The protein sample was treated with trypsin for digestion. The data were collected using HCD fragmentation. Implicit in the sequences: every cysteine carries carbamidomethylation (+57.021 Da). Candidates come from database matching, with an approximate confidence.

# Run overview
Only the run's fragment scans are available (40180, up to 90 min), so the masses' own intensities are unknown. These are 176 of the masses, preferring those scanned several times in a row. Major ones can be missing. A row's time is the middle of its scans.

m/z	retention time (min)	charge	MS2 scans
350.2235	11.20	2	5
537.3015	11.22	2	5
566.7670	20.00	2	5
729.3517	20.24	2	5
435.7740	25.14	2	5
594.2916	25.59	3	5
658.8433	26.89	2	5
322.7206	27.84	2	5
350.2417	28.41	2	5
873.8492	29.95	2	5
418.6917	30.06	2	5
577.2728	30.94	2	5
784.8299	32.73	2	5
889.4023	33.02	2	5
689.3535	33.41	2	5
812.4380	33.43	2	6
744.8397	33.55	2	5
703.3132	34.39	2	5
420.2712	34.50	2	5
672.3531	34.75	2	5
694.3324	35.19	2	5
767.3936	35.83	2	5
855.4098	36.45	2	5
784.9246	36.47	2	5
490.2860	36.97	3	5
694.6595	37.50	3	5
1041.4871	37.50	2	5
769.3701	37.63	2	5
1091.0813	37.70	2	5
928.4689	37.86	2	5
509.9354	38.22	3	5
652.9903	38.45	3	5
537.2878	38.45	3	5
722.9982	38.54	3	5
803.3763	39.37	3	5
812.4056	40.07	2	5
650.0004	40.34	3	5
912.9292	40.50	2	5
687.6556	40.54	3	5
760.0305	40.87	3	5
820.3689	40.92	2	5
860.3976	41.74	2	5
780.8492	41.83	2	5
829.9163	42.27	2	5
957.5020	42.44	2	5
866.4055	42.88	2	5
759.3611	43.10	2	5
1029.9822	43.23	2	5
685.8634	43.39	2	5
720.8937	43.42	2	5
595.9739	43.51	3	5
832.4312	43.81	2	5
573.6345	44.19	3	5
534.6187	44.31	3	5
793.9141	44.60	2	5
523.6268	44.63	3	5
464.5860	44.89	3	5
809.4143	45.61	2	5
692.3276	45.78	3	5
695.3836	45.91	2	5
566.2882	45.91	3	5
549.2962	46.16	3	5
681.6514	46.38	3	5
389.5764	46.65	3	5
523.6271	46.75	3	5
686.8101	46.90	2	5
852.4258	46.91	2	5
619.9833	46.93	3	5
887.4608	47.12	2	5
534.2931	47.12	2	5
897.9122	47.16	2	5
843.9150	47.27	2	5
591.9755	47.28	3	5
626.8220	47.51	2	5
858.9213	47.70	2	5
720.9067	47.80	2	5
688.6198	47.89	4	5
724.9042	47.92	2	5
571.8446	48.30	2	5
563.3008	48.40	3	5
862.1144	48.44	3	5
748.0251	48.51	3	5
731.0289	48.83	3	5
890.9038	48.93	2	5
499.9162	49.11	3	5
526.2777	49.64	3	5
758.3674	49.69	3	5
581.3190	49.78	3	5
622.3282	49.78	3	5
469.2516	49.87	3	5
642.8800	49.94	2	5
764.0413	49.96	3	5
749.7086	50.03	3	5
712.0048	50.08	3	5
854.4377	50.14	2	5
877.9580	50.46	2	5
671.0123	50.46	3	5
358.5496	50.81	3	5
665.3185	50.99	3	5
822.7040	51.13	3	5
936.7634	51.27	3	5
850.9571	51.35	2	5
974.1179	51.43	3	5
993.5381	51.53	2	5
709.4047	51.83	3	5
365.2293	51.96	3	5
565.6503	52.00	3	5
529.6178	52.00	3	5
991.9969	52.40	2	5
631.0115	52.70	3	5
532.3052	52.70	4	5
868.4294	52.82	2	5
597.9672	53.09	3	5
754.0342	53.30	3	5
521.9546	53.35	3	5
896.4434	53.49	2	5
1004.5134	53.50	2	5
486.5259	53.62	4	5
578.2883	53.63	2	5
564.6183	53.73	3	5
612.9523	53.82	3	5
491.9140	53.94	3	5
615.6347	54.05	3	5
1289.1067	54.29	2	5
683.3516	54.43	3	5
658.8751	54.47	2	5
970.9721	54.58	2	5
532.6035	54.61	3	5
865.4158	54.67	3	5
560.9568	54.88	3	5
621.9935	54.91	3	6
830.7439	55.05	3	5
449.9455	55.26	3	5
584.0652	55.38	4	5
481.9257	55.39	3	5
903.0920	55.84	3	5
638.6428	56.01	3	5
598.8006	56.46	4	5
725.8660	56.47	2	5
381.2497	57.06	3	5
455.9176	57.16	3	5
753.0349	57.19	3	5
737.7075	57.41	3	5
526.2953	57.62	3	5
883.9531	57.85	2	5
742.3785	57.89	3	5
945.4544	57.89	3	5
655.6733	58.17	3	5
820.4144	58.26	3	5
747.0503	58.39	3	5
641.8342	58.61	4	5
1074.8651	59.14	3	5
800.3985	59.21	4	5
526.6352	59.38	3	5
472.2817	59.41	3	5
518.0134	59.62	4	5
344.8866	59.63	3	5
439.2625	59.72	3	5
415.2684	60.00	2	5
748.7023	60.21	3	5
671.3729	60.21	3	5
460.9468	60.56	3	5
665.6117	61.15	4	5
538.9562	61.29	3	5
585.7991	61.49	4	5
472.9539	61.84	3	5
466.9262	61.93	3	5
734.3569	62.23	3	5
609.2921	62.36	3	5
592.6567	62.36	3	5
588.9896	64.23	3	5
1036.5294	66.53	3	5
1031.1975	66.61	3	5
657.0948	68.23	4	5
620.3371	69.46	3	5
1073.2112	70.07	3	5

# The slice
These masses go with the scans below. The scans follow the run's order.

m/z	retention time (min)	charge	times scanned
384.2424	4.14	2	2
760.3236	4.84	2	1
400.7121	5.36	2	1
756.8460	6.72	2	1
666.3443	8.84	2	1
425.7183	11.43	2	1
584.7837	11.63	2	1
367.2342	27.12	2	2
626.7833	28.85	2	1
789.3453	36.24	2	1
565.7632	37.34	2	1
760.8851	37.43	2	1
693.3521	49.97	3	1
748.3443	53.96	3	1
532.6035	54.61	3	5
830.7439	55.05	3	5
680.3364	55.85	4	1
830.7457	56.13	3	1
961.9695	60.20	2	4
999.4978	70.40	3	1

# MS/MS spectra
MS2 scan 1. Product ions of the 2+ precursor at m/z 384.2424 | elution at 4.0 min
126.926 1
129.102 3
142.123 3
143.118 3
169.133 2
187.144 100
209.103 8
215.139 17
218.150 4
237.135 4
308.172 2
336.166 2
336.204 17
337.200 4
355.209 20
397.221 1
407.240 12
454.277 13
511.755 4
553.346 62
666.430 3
Plausible peptides:
* TIVVHAK (confidence 99%)
Identified fragments: 218.150 (y2) | 355.209 (y3) | 454.277 (y4) | 553.346 (y5) | 666.430 (y6) | 215.139 (b2) | 129.102 (y1-H2O) | 337.200 (y3-H2O) | 187.144 (a2) | 209.103 (int(HA)) | 237.135 (int(VH)) | 308.172 (int(VHA)) | 336.204 (int(VVH)) | 407.240 (int(VVHA))

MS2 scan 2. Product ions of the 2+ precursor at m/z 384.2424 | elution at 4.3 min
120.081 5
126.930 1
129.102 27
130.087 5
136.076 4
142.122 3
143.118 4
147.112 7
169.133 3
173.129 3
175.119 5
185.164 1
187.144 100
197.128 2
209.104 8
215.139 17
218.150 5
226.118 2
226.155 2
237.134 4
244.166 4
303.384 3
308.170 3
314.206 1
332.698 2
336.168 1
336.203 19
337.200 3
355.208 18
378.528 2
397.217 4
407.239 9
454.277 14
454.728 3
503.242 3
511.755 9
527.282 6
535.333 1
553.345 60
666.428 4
The same precursor as scan 1 and at about the same time. The peaks in common include scan 1's b2, y2, y3, y4, y5 and y6.
Plausible peptides:
* TIVVHAK (confidence 99%)
Identified fragments: 147.112 (y1) | 218.150 (y2) | 355.208 (y3) | 454.277 (y4) | 553.345 (y5) | 666.428 (y6) | 215.139 (b2) | 314.206 (b3) | 129.102 (y1-H2O) | 130.087 (y1-NH3) | 337.200 (y3-H2O) | 197.128 (b2-H2O) | 187.144 (a2) | 209.104 (int(HA)) | 237.134 (int(VH)) | 308.170 (int(VHA)) | 336.203 (int(VVH)) | 407.239 (int(VVHA))

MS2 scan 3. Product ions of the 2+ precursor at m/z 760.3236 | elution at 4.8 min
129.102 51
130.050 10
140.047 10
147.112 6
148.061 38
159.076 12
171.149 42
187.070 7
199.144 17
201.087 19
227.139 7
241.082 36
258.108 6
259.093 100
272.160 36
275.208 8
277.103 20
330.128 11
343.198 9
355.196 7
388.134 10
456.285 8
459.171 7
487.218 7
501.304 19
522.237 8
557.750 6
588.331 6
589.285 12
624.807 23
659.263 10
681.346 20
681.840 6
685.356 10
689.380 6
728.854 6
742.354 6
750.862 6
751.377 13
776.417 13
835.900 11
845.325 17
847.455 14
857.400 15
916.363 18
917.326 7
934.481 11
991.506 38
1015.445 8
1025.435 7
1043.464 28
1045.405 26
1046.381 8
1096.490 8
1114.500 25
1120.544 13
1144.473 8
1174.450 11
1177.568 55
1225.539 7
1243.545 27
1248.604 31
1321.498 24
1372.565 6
Plausible peptides:
* VVKEGGDGDGEAEEE (confidence 99%)
Identified fragments: 148.061 (y1) | 277.103 (y2) | 1321.498 (y13) | 199.144 (b2) | 456.285 (b4) | 685.356 (b7) | 857.400 (b9) | 1043.464 (b11) | 522.237 (b11²⁺) | 1114.500 (b12) | 557.750 (b12²⁺) | 1243.545 (b13) | 130.050 (y1-H2O) | 259.093 (y2-H2O) | 388.134 (y3-H2O) | 459.171 (y4-H2O) | 1096.490 (b12-H2O) | 1225.539 (b13-H2O) | 171.149 (a2) | 258.108 (int(GEA)) | 330.128 (int(EAE))
Probably co-isolated: SALAGEGSASTSPEKK, 2+, precursor 760.38. Ions: 147.112 (y1) | 159.076 (b2) | 272.160 (b3) | 275.208 (y2) | 343.198 (b4) | 501.304 (y4) | 689.380 (y6) | 776.417 (y7) | 847.455 (y8) | 934.481 (y9) | 991.506 (y10) | 1120.544 (y11) | 1177.568 (y12) | 1248.604 (y13)

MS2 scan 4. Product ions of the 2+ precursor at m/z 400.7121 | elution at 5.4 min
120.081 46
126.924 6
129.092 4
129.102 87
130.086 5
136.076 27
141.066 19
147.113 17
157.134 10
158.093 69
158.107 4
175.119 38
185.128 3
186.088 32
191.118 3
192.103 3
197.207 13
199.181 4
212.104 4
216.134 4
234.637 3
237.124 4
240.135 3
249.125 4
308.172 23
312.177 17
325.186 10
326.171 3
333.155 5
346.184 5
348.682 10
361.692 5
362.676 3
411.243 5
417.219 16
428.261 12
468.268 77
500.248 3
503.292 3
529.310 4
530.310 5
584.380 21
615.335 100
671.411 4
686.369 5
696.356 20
Plausible peptides:
* NAFGVHR (confidence 99%)
Identified fragments: 175.119 (y1) | 312.177 (y2) | 411.243 (y3) | 468.268 (y4) | 234.637 (y4²⁺) | 615.335 (y5) | 308.172 (y5²⁺) | 686.369 (y6) | 186.088 (b2) | 333.155 (b3) | 158.093 (a2) | 120.081 (Imm-F)

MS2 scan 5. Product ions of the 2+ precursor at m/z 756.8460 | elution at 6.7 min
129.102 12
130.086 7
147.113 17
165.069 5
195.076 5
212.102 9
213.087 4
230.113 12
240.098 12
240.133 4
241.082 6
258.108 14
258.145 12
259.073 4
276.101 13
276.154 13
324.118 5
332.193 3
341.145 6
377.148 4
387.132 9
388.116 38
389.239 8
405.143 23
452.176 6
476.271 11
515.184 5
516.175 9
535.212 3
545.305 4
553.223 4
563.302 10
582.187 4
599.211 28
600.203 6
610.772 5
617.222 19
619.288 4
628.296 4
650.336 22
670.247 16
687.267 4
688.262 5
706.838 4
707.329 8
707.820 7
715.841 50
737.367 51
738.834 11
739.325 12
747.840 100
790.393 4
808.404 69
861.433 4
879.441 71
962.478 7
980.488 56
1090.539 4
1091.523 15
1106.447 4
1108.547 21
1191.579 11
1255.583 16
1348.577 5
Plausible peptides:
* QEM[+15.9949]QTAASSSSLEK (confidence 99%)
Identified fragments: 147.113 (y1) | 276.154 (y2) | 389.239 (y3) | 476.271 (y4) | 563.302 (y5) | 650.336 (y6) | 737.367 (y7) | 808.404 (y8) | 879.441 (y9) | 980.488 (y10) | 1108.547 (y11) | 1255.583 (y12) | 628.296 (y12²⁺) | 258.108 (b2) | 405.143 (b3) | 129.102 (y1-H2O) | 130.086 (y1-NH3) | 258.145 (y2-H2O) | 790.393 (y8-H2O) | 861.433 (y9-H2O) | 962.478 (y10-H2O) | 1090.539 (y11-H2O) | 1091.523 (y11-NH3) | 1191.579 (y12-CH4SO) | 619.288 (y12-H2O²⁺) | 240.098 (b2-H2O) | 241.082 (b2-NH3) | 341.145 (b3-CH4SO) | 387.132 (b3-H2O) | 388.116 (b3-NH3) | 516.175 (b4-NH3) | 617.222 (b5-NH3) | 688.262 (b6-NH3) | 1106.447 (b11-H2O) | 1348.577 (b13-H2O) | 230.113 (a2) | 377.148 (a3) | 747.840 (prec-H2O²⁺) | 276.101 (int(M[+15.9949]Q))

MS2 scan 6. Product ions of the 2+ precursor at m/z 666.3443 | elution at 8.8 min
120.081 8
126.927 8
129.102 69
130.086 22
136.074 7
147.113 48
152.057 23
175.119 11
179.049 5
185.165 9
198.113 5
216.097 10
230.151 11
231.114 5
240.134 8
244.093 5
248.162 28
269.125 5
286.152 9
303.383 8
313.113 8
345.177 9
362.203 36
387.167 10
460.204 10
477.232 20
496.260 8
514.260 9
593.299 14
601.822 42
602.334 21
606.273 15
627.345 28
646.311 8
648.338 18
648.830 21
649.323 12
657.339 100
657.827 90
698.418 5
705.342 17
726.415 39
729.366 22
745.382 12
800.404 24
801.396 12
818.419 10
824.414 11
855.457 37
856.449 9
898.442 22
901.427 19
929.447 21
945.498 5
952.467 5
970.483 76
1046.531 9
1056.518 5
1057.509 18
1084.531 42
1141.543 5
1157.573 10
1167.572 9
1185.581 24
Plausible peptides:
* EREVIVEDNTK (confidence 99%)
Identified fragments: 147.113 (y1) | 248.162 (y2) | 362.203 (y3) | 477.232 (y4) | 606.273 (y5) | 705.342 (y6) | 818.419 (y7) | 1046.531 (y9) | 601.822 (y10²⁺) | 286.152 (b2) | 514.260 (b4) | 627.345 (b5) | 726.415 (b6) | 855.457 (b7) | 970.483 (b8) | 1084.531 (b9) | 1185.581 (b10) | 593.299 (b10²⁺) | 129.102 (y1-H2O) | 130.086 (y1-NH3) | 230.151 (y2-H2O) | 345.177 (y3-NH3) | 460.204 (y4-NH3) | 800.404 (y7-H2O) | 801.396 (y7-NH3) | 269.125 (b2-NH3) | 496.260 (b4-H2O) | 952.467 (b8-H2O) | 1167.572 (b10-H2O) | 698.418 (a6) | 1157.573 (a10) | 657.339 (prec-H2O²⁺) | 657.827 (prec-NH3²⁺) | 216.097 (int(NT))

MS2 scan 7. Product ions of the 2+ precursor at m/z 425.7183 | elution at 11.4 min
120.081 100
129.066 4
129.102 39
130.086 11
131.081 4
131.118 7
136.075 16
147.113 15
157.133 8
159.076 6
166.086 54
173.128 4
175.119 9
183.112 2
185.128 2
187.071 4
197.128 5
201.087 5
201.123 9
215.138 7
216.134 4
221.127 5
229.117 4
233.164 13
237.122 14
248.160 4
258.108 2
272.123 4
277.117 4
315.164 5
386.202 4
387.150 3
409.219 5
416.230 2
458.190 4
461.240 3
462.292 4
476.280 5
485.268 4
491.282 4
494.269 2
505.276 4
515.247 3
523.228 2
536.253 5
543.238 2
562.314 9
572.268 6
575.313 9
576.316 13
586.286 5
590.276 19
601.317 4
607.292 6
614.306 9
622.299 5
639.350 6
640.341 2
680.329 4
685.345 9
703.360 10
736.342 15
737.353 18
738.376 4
Plausible peptides:
* FLEADQK (confidence 40%)
* FIEEAGGK (confidence 30%)
Different peptides fit this precursor.
Identified fragments (best match): 147.113 (y1) | 590.276 (y5) | 703.360 (y6) | 461.240 (b4) | 129.102 (y1-H2O) | 130.086 (y1-NH3) | 572.268 (y5-H2O) | 685.345 (y6-H2O) | 233.164 (a2) | 120.081 (Imm-F)

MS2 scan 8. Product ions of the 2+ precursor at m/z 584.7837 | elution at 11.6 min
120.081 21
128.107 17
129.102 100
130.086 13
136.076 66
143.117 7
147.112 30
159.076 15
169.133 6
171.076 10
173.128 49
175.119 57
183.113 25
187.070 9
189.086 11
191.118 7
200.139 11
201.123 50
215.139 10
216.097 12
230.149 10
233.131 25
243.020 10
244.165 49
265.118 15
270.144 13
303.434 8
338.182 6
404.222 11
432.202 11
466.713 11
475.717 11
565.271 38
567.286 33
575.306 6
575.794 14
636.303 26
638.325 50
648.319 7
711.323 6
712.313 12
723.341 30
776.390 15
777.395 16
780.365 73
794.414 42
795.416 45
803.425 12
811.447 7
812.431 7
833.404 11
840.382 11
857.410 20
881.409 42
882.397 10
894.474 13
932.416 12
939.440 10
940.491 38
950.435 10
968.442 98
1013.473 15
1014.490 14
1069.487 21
Plausible peptides:
* VTSTGSAGAFDR (confidence 99%)
Identified fragments: 175.119 (y1) | 565.271 (y5) | 636.303 (y6) | 723.341 (y7) | 780.365 (y8) | 881.409 (y9) | 968.442 (y10) | 1069.487 (y11) | 201.123 (b2) | 432.202 (y9-H2O²⁺) | 950.435 (y10-H2O) | 475.717 (y10-H2O²⁺) | 183.113 (b2-H2O) | 270.144 (b3-H2O) | 173.128 (a2) | 216.097 (int(GSA)) | 120.081 (Imm-F)

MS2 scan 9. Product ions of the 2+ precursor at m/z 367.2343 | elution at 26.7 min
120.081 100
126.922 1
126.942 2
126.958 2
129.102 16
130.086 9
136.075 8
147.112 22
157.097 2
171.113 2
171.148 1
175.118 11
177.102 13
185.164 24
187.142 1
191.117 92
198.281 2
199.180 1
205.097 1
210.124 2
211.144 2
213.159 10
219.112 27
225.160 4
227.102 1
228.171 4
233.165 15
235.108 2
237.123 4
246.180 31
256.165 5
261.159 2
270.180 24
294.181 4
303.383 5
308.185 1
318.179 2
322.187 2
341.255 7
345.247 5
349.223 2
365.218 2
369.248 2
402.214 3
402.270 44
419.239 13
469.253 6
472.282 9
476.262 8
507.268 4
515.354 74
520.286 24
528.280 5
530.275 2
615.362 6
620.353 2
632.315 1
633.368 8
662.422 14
Plausible peptides:
* AFIGVVK (confidence 99%)
Identified fragments: 147.112 (y1) | 246.180 (y2) | 345.247 (y3) | 402.270 (y4) | 515.354 (y5) | 662.422 (y6) | 219.112 (b2) | 129.102 (y1-H2O) | 130.086 (y1-NH3) | 228.171 (y2-H2O) | 191.117 (a2) | 157.097 (int(GV)) | 171.113 (int(IG)) | 233.165 (int(FI-CO)) | 256.165 (int(GVV)) | 261.159 (int(FI)) | 270.180 (int(IGV)) | 318.179 (int(FIG)) | 369.248 (int(IGVV)) | 120.081 (Imm-F)

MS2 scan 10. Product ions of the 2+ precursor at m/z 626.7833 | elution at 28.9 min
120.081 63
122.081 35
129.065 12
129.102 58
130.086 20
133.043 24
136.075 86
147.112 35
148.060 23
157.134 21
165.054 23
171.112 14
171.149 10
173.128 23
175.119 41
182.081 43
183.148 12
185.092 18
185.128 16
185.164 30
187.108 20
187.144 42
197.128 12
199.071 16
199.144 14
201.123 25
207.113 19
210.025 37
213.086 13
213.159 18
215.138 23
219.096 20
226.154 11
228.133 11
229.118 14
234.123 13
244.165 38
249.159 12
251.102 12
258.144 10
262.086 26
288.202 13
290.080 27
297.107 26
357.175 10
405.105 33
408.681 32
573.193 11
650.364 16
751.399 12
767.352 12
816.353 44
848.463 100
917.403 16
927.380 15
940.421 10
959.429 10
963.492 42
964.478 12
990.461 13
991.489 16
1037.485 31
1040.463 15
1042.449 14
Plausible peptides:
* CEDPTSLQFR (confidence 99%)
Identified fragments: 175.119 (y1) | 650.364 (y5) | 751.399 (y6) | 848.463 (y7) | 963.492 (y8) | 290.080 (b2) | 405.105 (b3) | 133.043 (a1) | 262.086 (a2) | 120.081 (Imm-F)

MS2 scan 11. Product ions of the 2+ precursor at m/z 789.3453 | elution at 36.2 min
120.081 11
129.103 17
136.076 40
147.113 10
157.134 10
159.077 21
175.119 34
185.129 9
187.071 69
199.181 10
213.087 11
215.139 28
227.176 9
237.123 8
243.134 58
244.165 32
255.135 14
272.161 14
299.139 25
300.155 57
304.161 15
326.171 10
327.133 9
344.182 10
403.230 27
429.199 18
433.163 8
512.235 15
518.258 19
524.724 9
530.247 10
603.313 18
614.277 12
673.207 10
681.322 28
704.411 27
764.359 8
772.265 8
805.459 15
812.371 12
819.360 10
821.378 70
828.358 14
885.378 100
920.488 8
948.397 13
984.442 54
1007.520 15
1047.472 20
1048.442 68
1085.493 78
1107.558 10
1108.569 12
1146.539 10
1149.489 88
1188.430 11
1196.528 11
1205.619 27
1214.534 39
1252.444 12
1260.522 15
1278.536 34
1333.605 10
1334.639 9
Plausible peptides:
* DALETYGM[+15.9949]YDVER (confidence 99%)
Identified fragments: 175.119 (y1) | 304.161 (y2) | 403.230 (y3) | 518.258 (y4) | 681.322 (y5) | 828.358 (y6) | 885.378 (y7) | 1048.442 (y8) | 524.724 (y8²⁺) | 1149.489 (y9) | 1278.536 (y10) | 187.071 (b2) | 300.155 (b3) | 429.199 (b4) | 530.247 (b5) | 764.359 (y6-CH4SO) | 821.378 (y7-CH4SO) | 984.442 (y8-CH4SO) | 1085.493 (y9-CH4SO) | 1214.534 (y10-CH4SO) | 1260.522 (y10-H2O) | 512.235 (b5-H2O) | 159.077 (a2) | 272.161 (a3) | 157.134 (int(AL-CO)) | 185.129 (int(AL)) | 215.139 (int(LE-CO)) | 243.134 (int(LE)) | 326.171 (int(LET-H2O)) | 344.182 (int(LET)) | 136.076 (Imm-Y)

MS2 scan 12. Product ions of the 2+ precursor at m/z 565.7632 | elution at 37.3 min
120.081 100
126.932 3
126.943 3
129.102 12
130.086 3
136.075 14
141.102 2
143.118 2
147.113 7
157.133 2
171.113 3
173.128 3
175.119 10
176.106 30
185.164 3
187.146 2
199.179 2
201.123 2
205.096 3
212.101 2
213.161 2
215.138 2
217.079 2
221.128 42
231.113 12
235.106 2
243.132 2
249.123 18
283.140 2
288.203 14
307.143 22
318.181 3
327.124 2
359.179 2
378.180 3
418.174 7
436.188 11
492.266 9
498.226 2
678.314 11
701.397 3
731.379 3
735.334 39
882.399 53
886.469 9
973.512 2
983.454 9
Plausible peptides:
* FTFGLEECK (confidence 99%)
Identified fragments: 147.113 (y1) | 307.143 (y2) | 436.188 (y3) | 678.314 (y5) | 735.334 (y6) | 882.399 (y7) | 983.454 (y8) | 249.123 (b2) | 129.102 (y1-H2O) | 130.086 (y1-NH3) | 418.174 (y3-H2O) | 231.113 (b2-H2O) | 378.180 (b3-H2O) | 221.128 (a2) | 143.118 (int(GL-CO)) | 171.113 (int(GL)) | 205.096 (int(FG)) | 215.138 (int(LE-CO)) | 243.132 (int(LE)) | 318.181 (int(FGL)) | 120.081 (Imm-F)

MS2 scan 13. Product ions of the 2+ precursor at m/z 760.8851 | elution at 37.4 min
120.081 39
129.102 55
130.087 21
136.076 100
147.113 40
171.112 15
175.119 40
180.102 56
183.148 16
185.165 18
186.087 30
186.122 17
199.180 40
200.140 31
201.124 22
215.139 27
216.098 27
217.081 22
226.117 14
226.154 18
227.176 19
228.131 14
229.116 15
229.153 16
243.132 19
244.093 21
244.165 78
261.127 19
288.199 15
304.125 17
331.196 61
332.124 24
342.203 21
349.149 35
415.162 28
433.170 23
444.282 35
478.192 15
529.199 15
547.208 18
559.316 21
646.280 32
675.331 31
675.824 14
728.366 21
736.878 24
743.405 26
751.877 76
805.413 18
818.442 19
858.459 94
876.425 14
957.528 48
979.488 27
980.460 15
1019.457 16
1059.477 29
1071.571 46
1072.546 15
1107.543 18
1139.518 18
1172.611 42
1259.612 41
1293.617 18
Plausible peptides:
* QGYTNVDALDISPK (confidence 99%)
Identified fragments: 147.113 (y1) | 244.165 (y2) | 331.196 (y3) | 444.282 (y4) | 559.316 (y5) | 858.459 (y8) | 957.528 (y9) | 1071.571 (y10) | 1172.611 (y11) | 186.087 (b2) | 349.149 (b3) | 129.102 (y1-H2O) | 130.087 (y1-NH3) | 226.154 (y2-H2O) | 332.124 (b3-NH3) | 433.170 (b4-NH3) | 547.208 (b5-NH3) | 646.280 (b6-NH3) | 1059.477 (b10-H2O) | 1259.612 (b12-H2O) | 751.877 (prec-H2O²⁺) | 201.124 (int(IS)) | 216.098 (int(TN)) | 229.116 (int(LD)) | 342.203 (int(LDI)) | 136.076 (Imm-Y)

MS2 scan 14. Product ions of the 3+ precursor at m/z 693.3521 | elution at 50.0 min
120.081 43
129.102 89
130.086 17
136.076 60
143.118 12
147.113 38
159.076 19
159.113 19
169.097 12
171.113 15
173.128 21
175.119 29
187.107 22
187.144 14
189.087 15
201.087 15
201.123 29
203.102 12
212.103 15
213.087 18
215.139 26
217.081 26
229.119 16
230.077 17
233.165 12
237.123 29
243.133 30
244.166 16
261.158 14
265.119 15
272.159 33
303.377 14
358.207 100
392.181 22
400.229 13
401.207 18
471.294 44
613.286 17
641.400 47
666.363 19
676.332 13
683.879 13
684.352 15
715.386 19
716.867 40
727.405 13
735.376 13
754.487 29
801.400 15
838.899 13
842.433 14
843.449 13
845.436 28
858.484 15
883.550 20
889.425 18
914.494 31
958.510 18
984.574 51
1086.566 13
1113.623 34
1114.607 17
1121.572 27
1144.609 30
Plausible peptides:
* VSLTEDPEYEAKPCVALR as its M+1 isotope (confidence 75%)
Identified fragments: 175.119 (y1) | 715.386 (y6) | 716.867 (y12²⁺) | 838.899 (y14²⁺) | 889.425 (y15²⁺) | 187.107 (b2) | 169.097 (b2-H2O) | 159.113 (a2) | 136.076 (Imm-Y)

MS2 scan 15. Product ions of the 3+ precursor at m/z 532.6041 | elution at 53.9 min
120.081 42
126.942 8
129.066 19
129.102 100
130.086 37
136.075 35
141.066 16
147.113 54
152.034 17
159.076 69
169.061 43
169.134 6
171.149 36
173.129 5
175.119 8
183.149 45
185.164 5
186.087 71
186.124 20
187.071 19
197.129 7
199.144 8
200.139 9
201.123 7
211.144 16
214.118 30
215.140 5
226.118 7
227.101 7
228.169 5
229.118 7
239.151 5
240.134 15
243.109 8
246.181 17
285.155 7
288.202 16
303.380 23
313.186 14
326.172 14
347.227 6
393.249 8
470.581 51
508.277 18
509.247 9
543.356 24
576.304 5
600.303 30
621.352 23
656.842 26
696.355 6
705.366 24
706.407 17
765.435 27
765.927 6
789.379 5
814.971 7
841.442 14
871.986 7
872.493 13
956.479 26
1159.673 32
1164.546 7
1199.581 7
Plausible peptides:
* DAPIDKDGYLDFVK (confidence 99%)
Identified fragments: 147.113 (y1) | 246.181 (y2) | 393.249 (y3) | 197.129 (y3²⁺) | 508.277 (y4) | 621.352 (y5) | 841.442 (y7) | 956.479 (y8) | 1199.581 (y10) | 600.303 (y10²⁺) | 656.842 (y11²⁺) | 705.366 (y12²⁺) | 470.581 (y12³⁺) | 187.071 (b2) | 129.102 (y1-H2O) | 130.086 (y1-NH3) | 228.169 (y2-H2O) | 696.355 (y12-H2O²⁺) | 169.061 (b2-H2O) | 159.076 (a2) | 326.172 (int(PID)) | 120.081 (Imm-F) | 136.075 (Imm-Y)

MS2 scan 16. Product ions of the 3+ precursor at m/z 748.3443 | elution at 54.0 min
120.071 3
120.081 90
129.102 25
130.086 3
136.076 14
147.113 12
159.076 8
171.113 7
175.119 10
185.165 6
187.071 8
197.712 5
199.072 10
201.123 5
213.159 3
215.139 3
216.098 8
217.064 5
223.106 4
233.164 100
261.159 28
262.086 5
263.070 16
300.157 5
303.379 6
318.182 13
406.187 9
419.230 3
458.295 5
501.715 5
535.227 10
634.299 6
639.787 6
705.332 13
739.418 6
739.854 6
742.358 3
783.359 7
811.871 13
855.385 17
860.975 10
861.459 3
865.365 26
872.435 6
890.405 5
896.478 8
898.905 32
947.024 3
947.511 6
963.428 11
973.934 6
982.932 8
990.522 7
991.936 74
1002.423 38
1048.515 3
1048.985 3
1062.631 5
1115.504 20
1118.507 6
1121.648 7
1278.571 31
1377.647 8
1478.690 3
Plausible peptides:
* FLGESSGSTVYLHCAVEACR (confidence 99%)
Identified fragments: 175.119 (y1) | 406.187 (y3) | 535.227 (y4) | 634.299 (y5) | 705.332 (y6) | 865.365 (y7) | 1002.423 (y8) | 501.715 (y8²⁺) | 1115.504 (y9) | 1278.571 (y10) | 639.787 (y10²⁺) | 1377.647 (y11) | 1478.690 (y12) | 739.854 (y12²⁺) | 783.359 (y13²⁺) | 811.871 (y14²⁺) | 855.385 (y15²⁺) | 898.905 (y16²⁺) | 963.428 (y17²⁺) | 991.936 (y18²⁺) | 261.159 (b2) | 318.182 (b3) | 982.932 (y18-H2O²⁺) | 233.164 (a2) | 159.076 (int(GE-CO)) | 171.113 (int(LG)) | 187.071 (int(GE)) | 201.123 (int(TV)) | 300.157 (int(LGE)) | 120.081 (Imm-F) | 136.076 (Imm-Y)

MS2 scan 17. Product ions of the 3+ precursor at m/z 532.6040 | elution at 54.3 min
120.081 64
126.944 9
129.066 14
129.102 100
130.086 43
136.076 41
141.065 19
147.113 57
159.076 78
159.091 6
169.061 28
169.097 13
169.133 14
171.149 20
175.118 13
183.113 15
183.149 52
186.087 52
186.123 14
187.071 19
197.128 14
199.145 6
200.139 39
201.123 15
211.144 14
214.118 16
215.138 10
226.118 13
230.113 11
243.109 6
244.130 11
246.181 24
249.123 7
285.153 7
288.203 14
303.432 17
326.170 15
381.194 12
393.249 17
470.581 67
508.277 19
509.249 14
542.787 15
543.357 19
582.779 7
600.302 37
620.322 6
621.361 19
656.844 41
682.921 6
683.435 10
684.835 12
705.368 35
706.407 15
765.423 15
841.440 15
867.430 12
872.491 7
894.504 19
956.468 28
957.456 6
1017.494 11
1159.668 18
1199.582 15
Same precursor as scan 15 and at about the same time. Recurring here: scan 15's y5, y7, y8, y10, y10²⁺, y11²⁺, y12²⁺ and y12³⁺.
Plausible peptides:
* DAPIDKDGYLDFVK (confidence 99%)
Identified fragments: 147.113 (y1) | 246.181 (y2) | 393.249 (y3) | 197.128 (y3²⁺) | 508.277 (y4) | 621.361 (y5) | 841.440 (y7) | 956.468 (y8) | 542.787 (y9²⁺) | 1199.582 (y10) | 600.302 (y10²⁺) | 656.844 (y11²⁺) | 705.368 (y12²⁺) | 470.581 (y12³⁺) | 187.071 (b2) | 129.102 (y1-H2O) | 130.086 (y1-NH3) | 169.061 (b2-H2O) | 159.076 (a2) | 169.097 (int(AP)) | 183.149 (int(PI-CO)) | 211.144 (int(PI)) | 244.130 (int(DK)) | 326.170 (int(PID)) | 120.081 (Imm-F) | 136.076 (Imm-Y)

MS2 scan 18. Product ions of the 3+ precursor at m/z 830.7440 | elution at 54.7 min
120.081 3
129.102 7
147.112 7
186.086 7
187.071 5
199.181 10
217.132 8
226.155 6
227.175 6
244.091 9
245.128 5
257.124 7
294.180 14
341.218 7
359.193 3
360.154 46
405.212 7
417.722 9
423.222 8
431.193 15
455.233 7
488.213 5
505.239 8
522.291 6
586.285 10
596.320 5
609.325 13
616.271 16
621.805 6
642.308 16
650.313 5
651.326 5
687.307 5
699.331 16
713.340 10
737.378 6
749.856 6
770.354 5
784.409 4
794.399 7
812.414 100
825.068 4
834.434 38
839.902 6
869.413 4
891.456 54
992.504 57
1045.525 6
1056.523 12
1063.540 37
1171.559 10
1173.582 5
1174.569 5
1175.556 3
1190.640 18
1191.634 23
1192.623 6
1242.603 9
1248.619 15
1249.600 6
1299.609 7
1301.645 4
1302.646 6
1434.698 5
Plausible peptides:
* LGPKDSDVPFDAGQATGPGASVEFK (confidence 99%)
Identified fragments: 147.112 (y1) | 294.180 (y2) | 423.222 (y3) | 522.291 (y4) | 609.325 (y5) | 737.378 (y7) | 834.434 (y8) | 417.722 (y8²⁺) | 891.456 (y9) | 992.504 (y10) | 1063.540 (y11) | 1248.619 (y13) | 1434.698 (y15) | 839.902 (y17²⁺) | 713.340 (b7) | 812.414 (b8) | 455.233 (b9²⁺) | 1056.523 (b10) | 1171.559 (b11) | 586.285 (b11²⁺) | 1242.603 (b12) | 621.805 (b12²⁺) | 1299.609 (b13) | 650.313 (b13²⁺) | 749.856 (b15²⁺) | 129.102 (y1-H2O) | 405.212 (y3-H2O) | 1045.525 (y11-H2O) | 1173.582 (y12-H2O) | 1174.569 (y12-NH3) | 1301.645 (y14-H2O) | 1302.646 (y14-NH3) | 651.326 (y14-H2O²⁺) | 794.399 (b8-H2O) | 825.068 (prec-NH3³⁺) | 186.086 (int(GQ)) | 187.071 (int(DA)) | 217.132 (int(PF-CO)) | 226.155 (int(PK)) | 244.091 (int(DAG)) | 245.128 (int(PF)) | 257.124 (int(AGQ)) | 360.154 (int(PFD)) | 431.193 (int(PFDA)) | 488.213 (int(PFDAG)) | 616.271 (int(PFDAGQ)) | 642.308 (int(PKDSDV)) | 120.081 (Imm-F)

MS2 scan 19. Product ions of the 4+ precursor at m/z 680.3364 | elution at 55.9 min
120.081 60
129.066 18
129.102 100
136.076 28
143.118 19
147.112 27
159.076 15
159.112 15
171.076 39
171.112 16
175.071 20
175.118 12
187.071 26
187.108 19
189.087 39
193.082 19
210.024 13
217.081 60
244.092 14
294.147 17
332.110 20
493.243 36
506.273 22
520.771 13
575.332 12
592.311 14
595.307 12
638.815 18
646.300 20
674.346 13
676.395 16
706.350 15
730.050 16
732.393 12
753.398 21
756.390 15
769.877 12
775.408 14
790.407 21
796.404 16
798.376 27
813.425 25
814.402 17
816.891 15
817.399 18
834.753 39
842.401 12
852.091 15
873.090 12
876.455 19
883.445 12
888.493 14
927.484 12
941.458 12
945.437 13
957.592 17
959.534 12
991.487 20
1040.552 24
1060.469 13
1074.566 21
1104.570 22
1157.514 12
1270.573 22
Plausible peptides:
* TDDEAVQREEEAIKLDGLNVAQM[+15.9949]K (confidence 99%)
Identified fragments: 147.112 (y1) | 294.147 (y2) | 493.243 (y4) | 592.311 (y5) | 706.350 (y6) | 876.455 (y8) | 991.487 (y9) | 1104.570 (y10) | 753.398 (y20³⁺) | 796.404 (y21³⁺) | 834.753 (y22³⁺) | 873.090 (y23³⁺) | 217.081 (b2) | 332.110 (b3) | 129.102 (y1-H2O) | 927.484 (y9-CH4SO) | 189.087 (a2)

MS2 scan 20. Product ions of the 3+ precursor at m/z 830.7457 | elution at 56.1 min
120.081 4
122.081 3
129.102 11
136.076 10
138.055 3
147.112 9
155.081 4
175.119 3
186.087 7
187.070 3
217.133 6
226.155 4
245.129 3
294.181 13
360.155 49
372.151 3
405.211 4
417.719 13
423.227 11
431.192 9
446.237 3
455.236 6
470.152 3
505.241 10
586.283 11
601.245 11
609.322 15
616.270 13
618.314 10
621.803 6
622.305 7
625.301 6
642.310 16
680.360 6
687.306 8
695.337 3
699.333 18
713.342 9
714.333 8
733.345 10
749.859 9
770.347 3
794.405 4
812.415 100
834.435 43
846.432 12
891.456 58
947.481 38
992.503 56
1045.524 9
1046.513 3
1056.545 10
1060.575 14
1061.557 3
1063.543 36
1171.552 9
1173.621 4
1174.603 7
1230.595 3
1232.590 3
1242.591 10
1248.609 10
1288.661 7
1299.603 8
Same precursor as scan 18. The peaks in common include that scan's y3, y5, y8, y8²⁺, y9, y10, y11 and y13.
Plausible peptides:
* LGPKDSDVPFDAGQATGPGASVEFK (confidence 99%)
Identified fragments: 147.112 (y1) | 294.181 (y2) | 423.227 (y3) | 609.322 (y5) | 680.360 (y6) | 834.435 (y8) | 417.719 (y8²⁺) | 891.456 (y9) | 446.237 (y9²⁺) | 992.503 (y10) | 1063.543 (y11) | 1248.609 (y13) | 713.342 (b7) | 812.415 (b8) | 455.236 (b9²⁺) | 1056.545 (b10) | 1171.552 (b11) | 586.283 (b11²⁺) | 1242.591 (b12) | 621.803 (b12²⁺) | 1299.603 (b13) | 714.333 (b14²⁺) | 749.859 (b15²⁺) | 129.102 (y1-H2O) | 405.211 (y3-H2O) | 1045.524 (y11-H2O) | 1046.513 (y11-NH3) | 1230.595 (y13-H2O) | 695.337 (b7-H2O) | 794.405 (b8-H2O) | 155.081 (int(GP)) | 186.087 (int(GQ)) | 187.070 (int(DA)) | 217.133 (int(PF-CO)) | 226.155 (int(PK)) | 245.129 (int(PF)) | 360.155 (int(PFD)) | 372.151 (int(DAGQ)) | 431.192 (int(PFDA)) | 616.270 (int(PFDAGQ)) | 642.310 (int(PKDSDV)) | 120.081 (Imm-F) | 622.305 (b12²⁺ isotope)

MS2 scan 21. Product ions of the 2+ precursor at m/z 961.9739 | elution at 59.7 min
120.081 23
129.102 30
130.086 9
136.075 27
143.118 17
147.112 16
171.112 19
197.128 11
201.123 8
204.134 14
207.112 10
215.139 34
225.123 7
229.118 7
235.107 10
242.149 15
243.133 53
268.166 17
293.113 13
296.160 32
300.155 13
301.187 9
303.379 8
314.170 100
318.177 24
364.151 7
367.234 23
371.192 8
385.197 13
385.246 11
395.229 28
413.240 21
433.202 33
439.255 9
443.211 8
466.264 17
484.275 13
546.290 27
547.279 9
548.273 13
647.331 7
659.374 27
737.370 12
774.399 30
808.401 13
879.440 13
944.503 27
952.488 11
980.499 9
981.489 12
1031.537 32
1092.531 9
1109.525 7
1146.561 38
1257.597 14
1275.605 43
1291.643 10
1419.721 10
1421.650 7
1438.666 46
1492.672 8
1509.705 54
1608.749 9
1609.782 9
Plausible peptides: unknown
Part of the spectrum fits: ELAVAYEDSGIDLLDNGK, 2+, precursor 961.47. Ions: 147.112 (y1) | 204.134 (y2) | 243.133 (b2) | 314.170 (b3) | 318.177 (y3) | 413.240 (b4) | 433.202 (y4) | 484.275 (b5) | 546.290 (y5) | 659.374 (y6) | 774.399 (y7) | 944.503 (y9) | 1031.537 (y10) | 1146.561 (y11) | 1275.605 (y12) | 1438.666 (y13) | 1509.705 (y14)

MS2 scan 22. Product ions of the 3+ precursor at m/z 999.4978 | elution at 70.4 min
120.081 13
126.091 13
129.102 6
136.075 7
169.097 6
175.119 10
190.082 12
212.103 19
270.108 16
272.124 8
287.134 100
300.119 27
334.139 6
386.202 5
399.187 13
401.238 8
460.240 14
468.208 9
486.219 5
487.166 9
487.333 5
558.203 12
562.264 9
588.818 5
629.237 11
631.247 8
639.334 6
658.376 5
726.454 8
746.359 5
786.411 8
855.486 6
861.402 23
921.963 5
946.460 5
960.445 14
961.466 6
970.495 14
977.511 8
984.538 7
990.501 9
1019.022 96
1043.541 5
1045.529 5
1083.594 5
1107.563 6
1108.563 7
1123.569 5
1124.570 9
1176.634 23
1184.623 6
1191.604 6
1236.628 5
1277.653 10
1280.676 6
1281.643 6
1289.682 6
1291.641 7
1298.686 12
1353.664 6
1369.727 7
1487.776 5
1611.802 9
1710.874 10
Plausible peptides:
* [+42.0106]-ADAVSFNNVPPPSGNPVDPTSAFADALKR (confidence 90%)
Identified fragments: 175.119 (y1) | 487.333 (y4) | 1176.634 (y11) | 588.818 (y11²⁺) | 1487.776 (y14) | 921.963 (y18²⁺) | 970.495 (y19²⁺) | 1019.022 (y20²⁺) | 300.119 (b3) | 399.187 (b4) | 486.219 (b5) | 960.445 (b9) | 468.208 (b5-H2O) | 272.124 (a3) | 334.139 (int(FAD)) | 120.081 (Imm-F)

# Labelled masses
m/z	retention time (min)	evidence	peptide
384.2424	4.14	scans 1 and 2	TIVVHAK
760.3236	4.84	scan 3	VVKEGGDGDGEAEEE
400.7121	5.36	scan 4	NAFGVHR
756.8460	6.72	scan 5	QEM[+15.9949]QTAASSSSLEK
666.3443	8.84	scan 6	EREVIVEDNTK
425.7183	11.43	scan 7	FLEADQK (only a guess)
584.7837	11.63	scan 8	VTSTGSAGAFDR
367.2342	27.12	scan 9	AFIGVVK
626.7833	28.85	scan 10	CEDPTSLQFR
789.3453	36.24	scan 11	DALETYGM[+15.9949]YDVER
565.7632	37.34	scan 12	FTFGLEECK
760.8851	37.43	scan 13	QGYTNVDALDISPK
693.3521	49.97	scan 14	VSLTEDPEYEAKPCVALR as its M+1 isotope (uncertain)
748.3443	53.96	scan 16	FLGESSGSTVYLHCAVEACR
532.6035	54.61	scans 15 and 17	DAPIDKDGYLDFVK
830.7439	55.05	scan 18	LGPKDSDVPFDAGQATGPGASVEFK
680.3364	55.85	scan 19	TDDEAVQREEEAIKLDGLNVAQM[+15.9949]K
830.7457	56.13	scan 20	LGPKDSDVPFDAGQATGPGASVEFK
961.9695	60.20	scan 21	no label
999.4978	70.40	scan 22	[+42.0106]-ADAVSFNNVPPPSGNPVDPTSAFADALKR